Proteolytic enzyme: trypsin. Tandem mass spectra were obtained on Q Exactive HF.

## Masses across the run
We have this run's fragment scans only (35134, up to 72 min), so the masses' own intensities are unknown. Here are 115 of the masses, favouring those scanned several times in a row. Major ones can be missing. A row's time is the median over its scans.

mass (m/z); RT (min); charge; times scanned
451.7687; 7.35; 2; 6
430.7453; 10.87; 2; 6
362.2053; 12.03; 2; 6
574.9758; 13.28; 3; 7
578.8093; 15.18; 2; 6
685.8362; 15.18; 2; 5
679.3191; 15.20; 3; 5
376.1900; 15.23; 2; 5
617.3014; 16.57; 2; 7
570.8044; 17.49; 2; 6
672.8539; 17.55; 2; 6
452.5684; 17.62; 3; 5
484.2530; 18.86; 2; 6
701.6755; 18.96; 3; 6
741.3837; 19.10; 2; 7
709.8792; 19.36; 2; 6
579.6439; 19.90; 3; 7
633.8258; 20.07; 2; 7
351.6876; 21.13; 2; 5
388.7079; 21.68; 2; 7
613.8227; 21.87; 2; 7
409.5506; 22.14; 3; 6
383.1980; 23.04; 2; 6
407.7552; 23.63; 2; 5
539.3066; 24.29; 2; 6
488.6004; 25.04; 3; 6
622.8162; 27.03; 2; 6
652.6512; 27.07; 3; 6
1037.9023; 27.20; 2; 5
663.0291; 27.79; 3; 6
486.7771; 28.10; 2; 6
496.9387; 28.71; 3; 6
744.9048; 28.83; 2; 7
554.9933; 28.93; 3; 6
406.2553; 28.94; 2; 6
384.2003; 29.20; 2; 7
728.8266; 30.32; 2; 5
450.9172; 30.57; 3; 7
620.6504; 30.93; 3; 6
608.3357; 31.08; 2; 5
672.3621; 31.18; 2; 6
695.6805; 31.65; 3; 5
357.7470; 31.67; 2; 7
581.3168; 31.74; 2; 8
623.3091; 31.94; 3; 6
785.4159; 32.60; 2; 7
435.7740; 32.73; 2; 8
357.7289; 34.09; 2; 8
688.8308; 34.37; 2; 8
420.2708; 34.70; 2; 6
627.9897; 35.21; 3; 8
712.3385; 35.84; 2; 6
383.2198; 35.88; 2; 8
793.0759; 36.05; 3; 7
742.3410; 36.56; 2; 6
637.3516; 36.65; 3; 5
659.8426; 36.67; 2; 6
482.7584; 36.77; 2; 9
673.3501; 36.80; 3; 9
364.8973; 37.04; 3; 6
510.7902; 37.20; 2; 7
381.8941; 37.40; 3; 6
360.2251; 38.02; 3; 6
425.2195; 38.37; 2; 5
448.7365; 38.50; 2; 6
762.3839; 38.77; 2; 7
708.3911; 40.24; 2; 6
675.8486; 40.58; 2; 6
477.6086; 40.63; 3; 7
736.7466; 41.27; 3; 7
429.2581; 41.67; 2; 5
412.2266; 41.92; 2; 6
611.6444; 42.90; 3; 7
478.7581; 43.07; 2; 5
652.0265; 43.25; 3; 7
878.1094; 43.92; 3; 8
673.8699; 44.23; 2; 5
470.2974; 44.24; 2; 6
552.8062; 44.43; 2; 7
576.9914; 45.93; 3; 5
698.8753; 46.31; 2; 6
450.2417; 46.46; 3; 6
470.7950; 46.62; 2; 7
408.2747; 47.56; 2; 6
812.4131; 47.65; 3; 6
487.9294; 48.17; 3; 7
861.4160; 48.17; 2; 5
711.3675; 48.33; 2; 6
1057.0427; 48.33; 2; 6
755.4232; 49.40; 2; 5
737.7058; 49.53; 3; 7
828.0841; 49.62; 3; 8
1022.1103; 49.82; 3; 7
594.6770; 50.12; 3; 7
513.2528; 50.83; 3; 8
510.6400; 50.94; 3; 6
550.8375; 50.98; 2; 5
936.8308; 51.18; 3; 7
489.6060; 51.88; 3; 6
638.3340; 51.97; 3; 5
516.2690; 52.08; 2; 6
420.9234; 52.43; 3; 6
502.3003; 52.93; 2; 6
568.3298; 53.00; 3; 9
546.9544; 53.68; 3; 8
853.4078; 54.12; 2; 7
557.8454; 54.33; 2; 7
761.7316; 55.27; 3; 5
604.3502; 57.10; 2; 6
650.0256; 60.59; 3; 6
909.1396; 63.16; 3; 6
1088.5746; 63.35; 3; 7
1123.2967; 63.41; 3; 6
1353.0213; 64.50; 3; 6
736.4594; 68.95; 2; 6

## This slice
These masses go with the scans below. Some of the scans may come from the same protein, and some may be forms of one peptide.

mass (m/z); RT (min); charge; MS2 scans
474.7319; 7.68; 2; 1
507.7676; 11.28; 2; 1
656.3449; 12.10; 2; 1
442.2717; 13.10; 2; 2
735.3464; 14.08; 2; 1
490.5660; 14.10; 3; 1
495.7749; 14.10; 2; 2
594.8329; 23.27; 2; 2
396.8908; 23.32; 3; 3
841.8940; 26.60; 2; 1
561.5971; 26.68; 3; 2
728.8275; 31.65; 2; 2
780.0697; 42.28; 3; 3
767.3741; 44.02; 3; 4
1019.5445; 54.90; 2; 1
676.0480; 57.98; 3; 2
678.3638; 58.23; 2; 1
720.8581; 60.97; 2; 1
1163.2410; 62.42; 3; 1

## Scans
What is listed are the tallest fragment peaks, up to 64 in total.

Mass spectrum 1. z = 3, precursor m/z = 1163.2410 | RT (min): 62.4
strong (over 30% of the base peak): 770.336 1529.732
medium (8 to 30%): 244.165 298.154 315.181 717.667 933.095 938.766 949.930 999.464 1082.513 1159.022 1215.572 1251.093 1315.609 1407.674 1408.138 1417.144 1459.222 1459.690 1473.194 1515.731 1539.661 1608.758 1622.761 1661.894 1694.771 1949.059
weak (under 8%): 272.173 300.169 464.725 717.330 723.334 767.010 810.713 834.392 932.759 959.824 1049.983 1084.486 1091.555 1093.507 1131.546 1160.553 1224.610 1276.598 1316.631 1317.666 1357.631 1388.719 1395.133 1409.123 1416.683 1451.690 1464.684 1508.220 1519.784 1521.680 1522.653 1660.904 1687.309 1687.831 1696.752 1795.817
Best candidate: GYFEDRRPASNMDPYVVTSMIAETTLLWKP
How sure: 90%
Explained peaks:
244.165: y2 +KP
272.173: y4++ +LW
1949.059: y17
1539.661: b13
770.336: b13++
949.930: b16++ +PYV
999.464: b17++ +V
1049.983: b18++ +T
1093.507: b19++ +S
1159.022: b20++ +M
1215.572: b21++ +I
1251.093: b22++ +A
1315.609: b23++ +E
1473.194: b26++ +TTL
1529.732: b27++ +L
1622.761: b28++ +W
1521.680: b13-H2O
1522.653: b13-NH3
1084.486: b19-H2O++
1357.631: b24-NH3++
1407.674: b25-H2O++
1408.138: b25-NH3++
1464.684: b26-NH3++
300.169: int. LW
315.181: int. WK

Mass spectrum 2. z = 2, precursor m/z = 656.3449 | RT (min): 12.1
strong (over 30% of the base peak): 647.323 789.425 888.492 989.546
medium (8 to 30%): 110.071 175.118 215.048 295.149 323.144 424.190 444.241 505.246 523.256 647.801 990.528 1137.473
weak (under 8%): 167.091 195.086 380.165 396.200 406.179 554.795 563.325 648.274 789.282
Best candidate: GAGHTVPEYKPR
How sure: 90%
Explained peaks:
175.118: y1 +R
563.325: y4 +YKP
789.425: y6 +PE
888.492: y7 +V
989.546: y8 +T
323.144: b4
424.190: b5 +T
523.256: b6 +V
554.795: y9-H2O++
406.179: b5-H2O
505.246: b6-H2O
295.149: a4
647.323: precursor-H2O++
167.091: int. GH-CO
195.086: int. GH
110.071: imm. H

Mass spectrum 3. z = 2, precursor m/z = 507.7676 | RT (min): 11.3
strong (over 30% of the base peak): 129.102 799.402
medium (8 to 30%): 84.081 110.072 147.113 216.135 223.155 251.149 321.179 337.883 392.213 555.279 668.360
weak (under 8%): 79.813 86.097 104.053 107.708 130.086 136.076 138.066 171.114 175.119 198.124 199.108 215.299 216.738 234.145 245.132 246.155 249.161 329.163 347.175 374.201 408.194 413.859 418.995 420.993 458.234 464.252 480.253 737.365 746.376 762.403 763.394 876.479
Best candidate: SKMLYASSK
How sure: 50%
Could also be: SKMIYASSK, probability 50%
Explained peaks (first sequence):
147.113: y1 +K
234.145: y2 +S
321.179: y3 +S
392.213: y4 +A
555.279: y5 +Y
668.360: y6 +L
799.402: y7 +M
464.252: y8++ +K
216.135: b2 +SK
347.175: b3 +M
129.102: y1-H2O
130.086: y1-NH3
374.201: y4-H2O
198.124: b2-H2O
199.108: b2-NH3
329.163: b3-H2O
245.132: int. ML
408.194: int. MLY
84.081: imm. K-NH3
86.097: imm. L/I
104.053: imm. M
136.076: imm. Y

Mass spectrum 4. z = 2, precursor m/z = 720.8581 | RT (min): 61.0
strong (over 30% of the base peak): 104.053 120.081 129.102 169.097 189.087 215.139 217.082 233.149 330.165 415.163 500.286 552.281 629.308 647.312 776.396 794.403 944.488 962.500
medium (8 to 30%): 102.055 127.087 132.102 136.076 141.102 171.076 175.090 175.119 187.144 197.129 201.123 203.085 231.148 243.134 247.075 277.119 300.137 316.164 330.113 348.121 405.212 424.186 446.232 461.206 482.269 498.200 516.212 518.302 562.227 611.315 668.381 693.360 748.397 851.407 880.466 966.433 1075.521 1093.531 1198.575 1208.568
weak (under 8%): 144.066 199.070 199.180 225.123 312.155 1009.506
Best candidate: EIKFEFPAMDTL
How sure: 99%
Explained peaks:
132.102: y1 +L
233.149: y2 +T
647.312: y6
1198.575: y10
243.134: b2 +EI
518.302: b4 +KF
794.403: b6 +EF
446.232: b7++ +P
962.500: b8 +A
1093.531: b9 +M
1208.568: b10 +D
330.165: y3-H2O
461.206: y4-H2O
629.308: y6-H2O
225.123: b2-H2O
500.286: b4-H2O
776.396: b6-H2O
944.488: b8-H2O
1075.521: b9-H2O
102.055: a1
215.139: a2
141.102: int. PA-CO
169.097: int. PA
175.090: int. AM-CO
189.087: int. DT-CO
199.070: int. DT-H2O
203.085: int. AM
217.082: int. DT
247.075: int. MD
277.119: int. FE
300.137: int. PAM
316.164: int. FPA
330.113: int. MDT-H2O
348.121: int. MDT
405.212: int. KFE
415.163: int. PAMD
424.186: int. FEF
516.212: int. PAMDT
552.281: int. KFEF
104.053: imm. M
120.081: imm. F

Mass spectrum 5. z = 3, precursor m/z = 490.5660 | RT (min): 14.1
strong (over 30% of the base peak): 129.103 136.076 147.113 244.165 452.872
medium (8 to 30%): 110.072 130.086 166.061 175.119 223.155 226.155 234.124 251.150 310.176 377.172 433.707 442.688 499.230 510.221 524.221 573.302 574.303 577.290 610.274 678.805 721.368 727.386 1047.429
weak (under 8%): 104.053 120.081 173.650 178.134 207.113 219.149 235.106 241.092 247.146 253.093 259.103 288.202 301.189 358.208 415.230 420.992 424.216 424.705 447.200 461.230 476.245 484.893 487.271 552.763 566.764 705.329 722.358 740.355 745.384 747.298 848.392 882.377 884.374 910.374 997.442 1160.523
Best candidate: LHDRNETMYYK
How sure: 99%
Explained peaks:
147.113: y1 +K
310.176: y2 +Y
705.329: y5 +TMY
552.763: y8++ +RNE
610.274: y9++ +D
678.805: y10++ +H
452.872: y10+++
251.150: b2 +LH
433.707: b7++
997.442: b8 +M
499.230: b8++
1160.523: b9 +Y
129.103: y1-H2O
130.086: y1-NH3
848.392: b7-H2O
424.705: b7-H2O++
223.155: a2
484.893: precursor-NH3+++
253.093: int. HD
104.053: imm. M
110.072: imm. H
136.076: imm. Y

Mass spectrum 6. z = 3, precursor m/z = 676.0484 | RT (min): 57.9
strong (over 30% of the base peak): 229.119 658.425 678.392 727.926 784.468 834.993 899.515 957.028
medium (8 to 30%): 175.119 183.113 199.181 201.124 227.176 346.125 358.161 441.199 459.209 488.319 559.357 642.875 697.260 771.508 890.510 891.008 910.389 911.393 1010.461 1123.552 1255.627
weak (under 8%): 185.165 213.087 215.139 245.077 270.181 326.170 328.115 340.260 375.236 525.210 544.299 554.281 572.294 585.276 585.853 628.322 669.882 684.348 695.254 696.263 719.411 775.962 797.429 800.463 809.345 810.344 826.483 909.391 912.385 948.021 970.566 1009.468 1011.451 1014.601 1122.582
Best candidate: LDETLVANRNEIVALLSR
How sure: 99%
Explained peaks:
175.119: y1 +R
375.236: y3 +LS
488.319: y4 +L
559.357: y5 +A
658.425: y6 +V
771.508: y7 +I
1014.601: y9 +NE
585.853: y10++ +R
642.875: y11++ +N
678.392: y12++ +A
727.926: y13++ +V
784.468: y14++ +L
834.993: y15++ +T
899.515: y16++ +E
957.028: y17++ +D
229.119: b2 +LD
358.161: b3 +E
459.209: b4 +T
572.294: b5 +L
1255.627: b11
628.322: b11++
669.882: y12-NH3++
719.411: y13-NH3++
775.962: y14-NH3++
826.483: y15-NH3++
890.510: y16-H2O++
891.008: y16-NH3++
948.021: y17-H2O++
441.199: b4-H2O
554.281: b5-H2O
201.124: a2
544.299: a5
199.181: int. LL-CO
215.139: int. TL
227.176: int. LL
245.077: int. DE
328.115: int. DET-H2O
346.125: int. DET

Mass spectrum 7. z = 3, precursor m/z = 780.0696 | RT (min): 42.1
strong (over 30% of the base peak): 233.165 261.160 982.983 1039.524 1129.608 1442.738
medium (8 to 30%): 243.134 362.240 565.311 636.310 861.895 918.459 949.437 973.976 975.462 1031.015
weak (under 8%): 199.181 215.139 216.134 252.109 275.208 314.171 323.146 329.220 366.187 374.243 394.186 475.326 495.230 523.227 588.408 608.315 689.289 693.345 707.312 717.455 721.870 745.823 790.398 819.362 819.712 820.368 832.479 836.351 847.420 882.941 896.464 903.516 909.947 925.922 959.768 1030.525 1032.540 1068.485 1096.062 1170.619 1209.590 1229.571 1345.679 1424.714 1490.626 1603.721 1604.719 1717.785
Best candidate: no confident match

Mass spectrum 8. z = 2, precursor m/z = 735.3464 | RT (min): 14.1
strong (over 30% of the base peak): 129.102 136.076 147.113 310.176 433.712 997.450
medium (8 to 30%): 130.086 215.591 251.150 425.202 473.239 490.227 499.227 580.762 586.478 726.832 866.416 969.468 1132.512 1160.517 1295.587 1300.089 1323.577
The same neutral mass as scan 5, in a different charge state and at about the same time. Recurring here: scan 5's b2, b7++, b8, b8++, b9, y1 and y2.
Best candidate: LHDRNETMYYK
How sure: 98%
Explained peaks:
147.113: y1 +K
310.176: y2 +Y
473.239: y3 +Y
251.150: b2 +LH
866.416: b7
433.712: b7++
997.450: b8 +M
499.227: b8++
1160.517: b9 +Y
580.762: b9++
1323.577: b10 +Y
129.102: y1-H2O
130.086: y1-NH3
490.227: b8-H2O++
1132.512: a9
1295.587: a10
726.832: precursor-NH3++
136.076: imm. Y

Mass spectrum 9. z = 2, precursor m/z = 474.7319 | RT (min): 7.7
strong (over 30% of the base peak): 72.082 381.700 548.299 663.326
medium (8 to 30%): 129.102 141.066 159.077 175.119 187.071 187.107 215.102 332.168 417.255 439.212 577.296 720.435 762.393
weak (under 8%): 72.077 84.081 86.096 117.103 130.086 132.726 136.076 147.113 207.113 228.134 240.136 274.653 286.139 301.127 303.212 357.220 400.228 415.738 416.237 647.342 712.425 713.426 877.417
Best candidate: ADVDMNKR
How sure: 99%
Explained peaks:
175.119: y1 +R
303.212: y2 +K
417.255: y3 +N
548.299: y4 +M
274.653: y4++
663.326: y5 +D
332.168: y5++
762.393: y6 +V
381.700: y6++
877.417: y7 +D
439.212: y7++
187.071: b2 +AD
286.139: b3 +V
400.228: y3-NH3
159.077: a2
187.107: int. DV-CO
215.102: int. DV
72.082: imm. V
84.081: imm. K-NH3

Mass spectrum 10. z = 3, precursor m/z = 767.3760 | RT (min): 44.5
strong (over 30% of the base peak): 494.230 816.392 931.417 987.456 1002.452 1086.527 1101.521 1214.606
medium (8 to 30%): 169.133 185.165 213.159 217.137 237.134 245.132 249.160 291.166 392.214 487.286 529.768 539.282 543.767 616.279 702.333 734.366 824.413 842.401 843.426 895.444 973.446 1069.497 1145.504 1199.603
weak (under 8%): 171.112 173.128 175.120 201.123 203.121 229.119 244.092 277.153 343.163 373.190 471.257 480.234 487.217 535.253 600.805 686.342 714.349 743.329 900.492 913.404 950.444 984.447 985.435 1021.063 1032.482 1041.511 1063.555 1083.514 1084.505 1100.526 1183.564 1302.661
Best candidate: LMQNEKNEVIVADNYFTGSK
How sure: 99%
Explained peaks:
291.166: y3 +GSK
392.214: y4 +T
539.282: y5 +F
816.392: y7 +NY
931.417: y8 +D
1002.452: y9 +A
1101.521: y10 +V
1214.606: y11 +I
245.132: b2 +LM
373.190: b3 +Q
616.279: b5 +NE
987.456: b8 +KNE
494.230: b8++
1086.527: b9 +V
543.767: b9++
1199.603: b10 +I
343.163: y6-NH3++
913.404: y8-H2O
984.447: y9-H2O
985.435: y9-NH3
1083.514: y10-H2O
1069.497: b9-NH3
535.253: b9-NH3++
734.366: b13-NH3++
217.137: a2
171.112: int. VA
185.165: int. VI-CO
201.123: int. EV-CO
213.159: int. VI
229.119: int. EV
244.092: int. NE
471.257: int. KNEV

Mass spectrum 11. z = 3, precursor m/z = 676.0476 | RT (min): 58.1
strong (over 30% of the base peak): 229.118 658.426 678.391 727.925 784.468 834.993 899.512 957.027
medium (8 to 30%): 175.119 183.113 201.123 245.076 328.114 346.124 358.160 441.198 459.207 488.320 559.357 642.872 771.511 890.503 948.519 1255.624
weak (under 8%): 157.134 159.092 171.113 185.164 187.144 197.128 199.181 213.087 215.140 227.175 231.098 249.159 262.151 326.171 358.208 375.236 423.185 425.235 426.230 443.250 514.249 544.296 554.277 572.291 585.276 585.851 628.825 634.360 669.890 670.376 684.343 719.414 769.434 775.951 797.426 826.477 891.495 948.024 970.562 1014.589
Same precursor as scan 6 and at about the same time. The peaks in common include that scan's y10++, y11++, y12++, y13++, y14++, y15++, y16++ and y17++.
Best candidate: LDETLVANRNEIVALLSR
How sure: 99%
Explained peaks:
175.119: y1 +R
262.151: y2 +S
375.236: y3 +L
488.320: y4 +L
559.357: y5 +A
658.426: y6 +V
771.511: y7 +I
1014.589: y9 +NE
585.851: y10++ +R
642.872: y11++ +N
678.391: y12++ +A
727.925: y13++ +V
784.468: y14++ +L
834.993: y15++ +T
899.512: y16++ +E
957.027: y17++ +D
229.118: b2 +LD
358.160: b3 +E
459.207: b4 +T
572.291: b5 +L
1255.624: b11
358.208: y3-NH3
634.360: y11-NH3++
719.414: y13-NH3++
775.951: y14-NH3++
826.477: y15-NH3++
890.503: y16-H2O++
948.024: y17-H2O++
948.519: y17-NH3++
441.198: b4-H2O
554.277: b5-H2O
201.123: a2
544.296: a5
670.376: precursor-NH3+++
171.113: int. VA
187.144: int. TL-CO
197.128: int. TL-H2O
199.181: int. LL-CO
213.087: int. ET-H2O
215.140: int. TL
227.175: int. LL
231.098: int. ET
245.076: int. DE
328.114: int. DET-H2O
346.124: int. DET
443.250: int. ETLV

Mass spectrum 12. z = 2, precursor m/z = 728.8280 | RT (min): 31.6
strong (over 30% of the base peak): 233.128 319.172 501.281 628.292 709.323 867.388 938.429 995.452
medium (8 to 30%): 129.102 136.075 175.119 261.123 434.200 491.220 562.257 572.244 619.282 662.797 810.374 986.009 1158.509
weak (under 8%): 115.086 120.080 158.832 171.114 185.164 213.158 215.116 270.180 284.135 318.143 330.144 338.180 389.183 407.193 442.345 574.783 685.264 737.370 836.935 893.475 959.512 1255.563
Best candidate: GGSPYGAGTFAGDGSR
How sure: 99%
Explained peaks:
175.119: y1 +R
319.172: y3 +GS
434.200: y4 +D
491.220: y5 +G
562.257: y6 +A
709.323: y7 +F
810.374: y8 +T
867.388: y9 +G
938.429: y10 +A
995.452: y11 +G
1158.509: y12 +Y
1255.563: y13 +P
628.292: y13++
619.282: y13-H2O++
662.797: y14-H2O++
572.244: b7-H2O
233.128: int. PY-CO
261.123: int. PY
318.143: int. PYG
389.183: int. PYGA
120.080: imm. F
136.075: imm. Y

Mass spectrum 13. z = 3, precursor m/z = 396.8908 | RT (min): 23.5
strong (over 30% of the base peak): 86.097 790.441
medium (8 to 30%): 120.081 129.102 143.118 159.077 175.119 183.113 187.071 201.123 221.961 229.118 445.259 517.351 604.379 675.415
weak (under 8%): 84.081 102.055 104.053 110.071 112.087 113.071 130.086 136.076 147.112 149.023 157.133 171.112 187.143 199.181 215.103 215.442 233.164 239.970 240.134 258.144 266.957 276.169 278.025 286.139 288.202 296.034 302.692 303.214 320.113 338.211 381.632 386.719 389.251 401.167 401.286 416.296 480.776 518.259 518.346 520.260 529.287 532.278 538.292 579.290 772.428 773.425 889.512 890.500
Best candidate: IDAVDASTVK(me)R
How sure: 65%
Explained peaks:
175.119: y1 +R
416.296: y3 +VK(me)
517.351: y4 +T
604.379: y5 +S
302.692: y5++
675.415: y6 +A
338.211: y6++
790.441: y7 +D
889.512: y8 +V
445.259: y8++
480.776: y9++ +A
538.292: y10++ +D
229.118: b2 +ID
772.428: y7-H2O
386.719: y7-H2O++
529.287: y10-H2O++
201.123: a2
143.118: int. AV-CO
159.077: int. AS
171.112: int. AV
187.071: int. DA
215.103: int. VD
286.139: int. DAV
401.167: int. DAVD
86.097: imm. L/I
112.087: imm. R-NH3

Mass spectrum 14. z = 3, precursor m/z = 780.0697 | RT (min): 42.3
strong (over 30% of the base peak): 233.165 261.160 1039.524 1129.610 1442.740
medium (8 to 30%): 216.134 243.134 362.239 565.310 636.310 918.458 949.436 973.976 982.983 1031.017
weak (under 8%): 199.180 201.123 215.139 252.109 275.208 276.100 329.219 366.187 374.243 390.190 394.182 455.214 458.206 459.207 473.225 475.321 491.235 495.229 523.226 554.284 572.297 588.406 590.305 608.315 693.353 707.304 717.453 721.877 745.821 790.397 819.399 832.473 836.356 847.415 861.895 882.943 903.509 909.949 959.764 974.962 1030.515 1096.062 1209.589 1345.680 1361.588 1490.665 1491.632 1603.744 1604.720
Best candidate: not identified

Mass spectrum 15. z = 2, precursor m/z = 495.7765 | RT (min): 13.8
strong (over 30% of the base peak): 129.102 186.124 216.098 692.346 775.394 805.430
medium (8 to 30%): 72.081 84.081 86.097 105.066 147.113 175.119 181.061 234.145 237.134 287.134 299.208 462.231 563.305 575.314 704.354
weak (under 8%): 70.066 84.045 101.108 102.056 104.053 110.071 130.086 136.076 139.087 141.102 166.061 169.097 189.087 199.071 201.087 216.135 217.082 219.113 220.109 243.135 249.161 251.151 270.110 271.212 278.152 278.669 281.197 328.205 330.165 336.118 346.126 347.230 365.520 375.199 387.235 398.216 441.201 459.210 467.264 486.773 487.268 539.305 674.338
Best candidate: GKIESELSK
How sure: 99%
Explained peaks:
147.113: y1 +K
234.145: y2 +S
347.230: y3 +L
563.305: y5 +SE
692.346: y6 +E
805.430: y7 +I
467.264: y8++ +K
186.124: b2 +GK
299.208: b3 +I
129.102: y1-H2O
130.086: y1-NH3
216.135: y2-H2O
674.338: y6-H2O
169.097: b2-NH3
281.197: b3-H2O
271.212: a3
486.773: precursor-H2O++
487.268: precursor-NH3++
330.165: int. IES
346.126: int. ESE
459.210: int. IESE
84.045: imm. E-H2O
84.081: imm. K-NH3
86.097: imm. L/I
101.108: imm. K
102.056: imm. E

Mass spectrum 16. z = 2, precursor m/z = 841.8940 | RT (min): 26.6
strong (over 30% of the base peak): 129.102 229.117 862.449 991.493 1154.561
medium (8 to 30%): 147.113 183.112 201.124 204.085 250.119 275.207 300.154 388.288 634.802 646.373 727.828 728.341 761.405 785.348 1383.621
Best candidate: LDADNYETDEELKK
How sure: 99%
Explained peaks:
147.113: y1 +K
275.207: y2 +K
388.288: y3 +L
646.373: y5 +EE
761.405: y6 +D
862.449: y7 +T
991.493: y8 +E
1154.561: y9 +Y
634.802: y10++ +N
1383.621: y11 +D
727.828: y12++ +A
785.348: y13++ +D
229.117: b2 +LD
300.154: b3 +A
129.102: y1-H2O
201.124: a2

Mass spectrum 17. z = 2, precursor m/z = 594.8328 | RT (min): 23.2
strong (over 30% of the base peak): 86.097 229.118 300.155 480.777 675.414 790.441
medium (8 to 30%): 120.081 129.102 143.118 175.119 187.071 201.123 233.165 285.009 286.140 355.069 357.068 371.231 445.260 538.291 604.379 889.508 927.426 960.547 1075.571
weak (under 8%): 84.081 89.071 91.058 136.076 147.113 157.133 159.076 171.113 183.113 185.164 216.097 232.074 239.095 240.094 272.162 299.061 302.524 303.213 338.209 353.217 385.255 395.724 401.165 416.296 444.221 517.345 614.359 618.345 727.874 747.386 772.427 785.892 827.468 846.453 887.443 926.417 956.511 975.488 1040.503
Best candidate: IDAVDASTVK(me)R
How sure: 65%
Explained peaks:
175.119: y1 +R
416.296: y3 +VK(me)
517.345: y4 +T
604.379: y5 +S
675.414: y6 +A
338.209: y6++
790.441: y7 +D
395.724: y7++
889.508: y8 +V
445.260: y8++
960.547: y9 +A
480.777: y9++
1075.571: y10 +D
538.291: y10++
229.118: b2 +ID
300.155: b3 +A
772.427: y7-H2O
201.123: a2
272.162: a3
143.118: int. AV-CO
159.076: int. AS
171.113: int. AV
187.071: int. DA
286.140: int. DAV
401.165: int. DAVD
86.097: imm. L/I

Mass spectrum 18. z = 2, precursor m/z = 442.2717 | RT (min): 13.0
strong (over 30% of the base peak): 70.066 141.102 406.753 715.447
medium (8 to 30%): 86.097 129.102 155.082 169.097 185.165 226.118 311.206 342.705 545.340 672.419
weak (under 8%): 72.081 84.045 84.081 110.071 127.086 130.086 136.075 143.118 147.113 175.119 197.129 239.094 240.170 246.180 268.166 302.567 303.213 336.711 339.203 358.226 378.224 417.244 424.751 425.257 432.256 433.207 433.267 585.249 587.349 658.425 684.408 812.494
Best candidate: APGILERK
How sure: 99%
Explained peaks:
147.113: y1 +K
303.213: y2 +R
432.256: y3 +E
545.340: y4 +L
658.425: y5 +I
715.447: y6 +G
358.226: y6++
812.494: y7 +P
406.753: y7++
169.097: b2 +AP
226.118: b3 +G
339.203: b4 +I
129.102: y1-H2O
130.086: y1-NH3
141.102: a2
311.206: a4
433.267: precursor-H2O++
127.086: int. PG-CO
155.082: int. PG
268.166: int. PGI
70.066: imm. P
84.045: imm. E-H2O
84.081: imm. K-NH3
86.097: imm. L/I

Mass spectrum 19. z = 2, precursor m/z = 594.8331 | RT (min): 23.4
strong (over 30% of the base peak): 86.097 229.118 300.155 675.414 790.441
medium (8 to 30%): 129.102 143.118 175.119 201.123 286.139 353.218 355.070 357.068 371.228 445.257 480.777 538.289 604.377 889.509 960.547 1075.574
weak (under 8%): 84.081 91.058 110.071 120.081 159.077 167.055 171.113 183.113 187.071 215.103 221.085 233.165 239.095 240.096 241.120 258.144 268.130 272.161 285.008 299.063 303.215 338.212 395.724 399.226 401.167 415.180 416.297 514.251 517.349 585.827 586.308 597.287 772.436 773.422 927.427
Best candidate: IDAVDASTVK(me)R
How sure: 75%
Explained peaks:
175.119: y1 +R
416.297: y3 +VK(me)
517.349: y4 +T
604.377: y5 +S
675.414: y6 +A
338.212: y6++
790.441: y7 +D
395.724: y7++
889.509: y8 +V
445.257: y8++
960.547: y9 +A
480.777: y9++
1075.574: y10 +D
538.289: y10++
229.118: b2 +ID
300.155: b3 +A
399.226: b4 +V
514.251: b5 +D
772.436: y7-H2O
773.422: y7-NH3
201.123: a2
272.161: a3
371.228: a4
585.827: precursor-H2O++
143.118: int. AV-CO
159.077: int. AS
171.113: int. AV
187.071: int. DA
215.103: int. VD
286.139: int. DAV
401.167: int. DAVD
86.097: imm. L/I

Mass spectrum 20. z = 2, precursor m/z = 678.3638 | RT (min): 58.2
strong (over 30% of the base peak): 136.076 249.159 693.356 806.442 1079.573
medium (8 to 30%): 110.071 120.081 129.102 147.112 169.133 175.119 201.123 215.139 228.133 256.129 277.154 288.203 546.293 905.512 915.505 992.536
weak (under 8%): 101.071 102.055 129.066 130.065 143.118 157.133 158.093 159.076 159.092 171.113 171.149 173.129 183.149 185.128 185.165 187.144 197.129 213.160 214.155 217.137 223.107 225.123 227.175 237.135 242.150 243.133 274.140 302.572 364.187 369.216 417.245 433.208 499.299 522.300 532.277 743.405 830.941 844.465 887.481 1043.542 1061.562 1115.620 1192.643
Best candidate: no reliable match

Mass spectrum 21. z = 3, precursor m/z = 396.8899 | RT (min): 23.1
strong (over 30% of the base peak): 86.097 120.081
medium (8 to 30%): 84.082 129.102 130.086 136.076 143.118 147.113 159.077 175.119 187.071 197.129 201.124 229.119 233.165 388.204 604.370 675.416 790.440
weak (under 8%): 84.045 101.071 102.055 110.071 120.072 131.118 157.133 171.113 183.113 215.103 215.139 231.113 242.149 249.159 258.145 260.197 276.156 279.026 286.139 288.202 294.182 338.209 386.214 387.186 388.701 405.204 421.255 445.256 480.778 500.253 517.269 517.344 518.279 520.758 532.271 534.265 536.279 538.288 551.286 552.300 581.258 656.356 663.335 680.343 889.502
Best candidate: IDAVDASTVK(me)R
How sure: 85%
Explained peaks:
175.119: y1 +R
517.344: y4 +TVK(me)
604.370: y5 +S
675.416: y6 +A
338.209: y6++
790.440: y7 +D
889.502: y8 +V
445.256: y8++
480.778: y9++ +A
538.288: y10++ +D
229.119: b2 +ID
294.182: y5-NH3++
201.124: a2
286.139: int. DAV
86.097: imm. L/I

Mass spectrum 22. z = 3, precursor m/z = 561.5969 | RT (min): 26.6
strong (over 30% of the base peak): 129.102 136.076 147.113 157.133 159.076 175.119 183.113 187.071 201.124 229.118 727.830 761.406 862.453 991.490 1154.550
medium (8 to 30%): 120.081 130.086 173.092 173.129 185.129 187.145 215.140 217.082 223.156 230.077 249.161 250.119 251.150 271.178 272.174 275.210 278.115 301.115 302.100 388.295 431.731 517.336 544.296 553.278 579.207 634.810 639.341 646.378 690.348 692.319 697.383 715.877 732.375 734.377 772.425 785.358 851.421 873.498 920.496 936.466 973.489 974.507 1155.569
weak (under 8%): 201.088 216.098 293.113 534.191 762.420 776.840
The same neutral mass as scan 16, in a different charge state and at about the same time. The peaks in common include that scan's y5, y6, y7, y8, y9, y10++, y12++ and y13++.
Best candidate: LDADNYETDEELKK
How sure: 99%
Explained peaks:
147.113: y1 +K
275.210: y2 +K
388.295: y3 +L
517.336: y4 +E
646.378: y5 +E
761.406: y6 +D
862.453: y7 +T
431.731: y7++
991.490: y8 +E
1154.550: y9 +Y
634.810: y10++ +N
692.319: y11++ +D
727.830: y12++ +A
785.358: y13++ +D
229.118: b2 +LD
129.102: y1-H2O
130.086: y1-NH3
973.489: y8-H2O
776.840: y13-NH3++
201.124: a2
159.076: int. DA-CO
187.071: int. DA
217.082: int. TD
230.077: int. DN
250.119: int. NY-CO
278.115: int. NY
293.113: int. YE
301.115: int. ADN
302.100: int. DAD
136.076: imm. Y

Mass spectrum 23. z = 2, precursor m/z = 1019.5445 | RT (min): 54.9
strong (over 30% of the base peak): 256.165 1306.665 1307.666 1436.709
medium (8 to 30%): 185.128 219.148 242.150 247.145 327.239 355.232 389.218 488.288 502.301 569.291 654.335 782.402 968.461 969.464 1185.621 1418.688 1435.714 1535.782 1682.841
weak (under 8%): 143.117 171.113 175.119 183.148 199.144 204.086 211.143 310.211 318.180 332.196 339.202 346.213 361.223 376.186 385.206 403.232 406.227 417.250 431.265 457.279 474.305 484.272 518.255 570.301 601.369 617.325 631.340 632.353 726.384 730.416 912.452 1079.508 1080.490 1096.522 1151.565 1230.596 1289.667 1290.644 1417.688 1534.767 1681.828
Best candidate: IAAVFVEPIQGEGGVYSATK as its M+2 isotope
How sure: 99%
Explained peaks:
406.227: y4
569.291: y5 +Y
782.402: y8 +GGV
968.461: y10 +GE
1096.522: y11 +Q
1306.665: y13 +PI
1435.714: y14 +E
1534.767: y15 +V
1681.828: y16 +F
185.128: b2 +IA
256.165: b3 +A
355.232: b4 +V
502.301: b5 +F
601.369: b6 +V
730.416: b7 +E
1417.688: y14-H2O
1418.688: y14-NH3
327.239: a4
474.305: a5
242.150: int. AAV
318.180: int. AVF
339.202: int. PIQ
346.213: int. VFV
376.186: int. FVE
389.218: int. AAVF
417.250: int. AVFV
969.464: y10 13C
1307.666: y13 13C
1436.709: y14 13C
1535.782: y15 13C
1682.841: y16 13C

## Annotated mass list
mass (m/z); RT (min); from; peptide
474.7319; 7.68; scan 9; ADVDMNKR
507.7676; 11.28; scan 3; SKMLYASSK (I or L uncertain)
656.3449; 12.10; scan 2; GAGHTVPEYKPR
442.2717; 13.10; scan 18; APGILERK
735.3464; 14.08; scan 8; LHDRNETMYYK
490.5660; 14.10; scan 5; LHDRNETMYYK
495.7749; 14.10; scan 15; GKIESELSK
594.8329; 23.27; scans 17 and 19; IDAVDASTVK(me)R (uncertain)
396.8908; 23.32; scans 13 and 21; IDAVDASTVK(me)R
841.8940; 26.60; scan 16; LDADNYETDEELKK
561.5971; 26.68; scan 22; LDADNYETDEELKK
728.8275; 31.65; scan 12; GGSPYGAGTFAGDGSR
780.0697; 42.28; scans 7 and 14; no label
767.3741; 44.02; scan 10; LMQNEKNEVIVADNYFTGSK
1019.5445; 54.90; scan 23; IAAVFVEPIQGEGGVYSATK as its M+2 isotope
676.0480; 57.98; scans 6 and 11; LDETLVANRNEIVALLSR
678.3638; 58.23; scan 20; no label
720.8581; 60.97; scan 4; EIKFEFPAMDTL
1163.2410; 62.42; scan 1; GYFEDRRPASNMDPYVVTSMIAETTLLWKP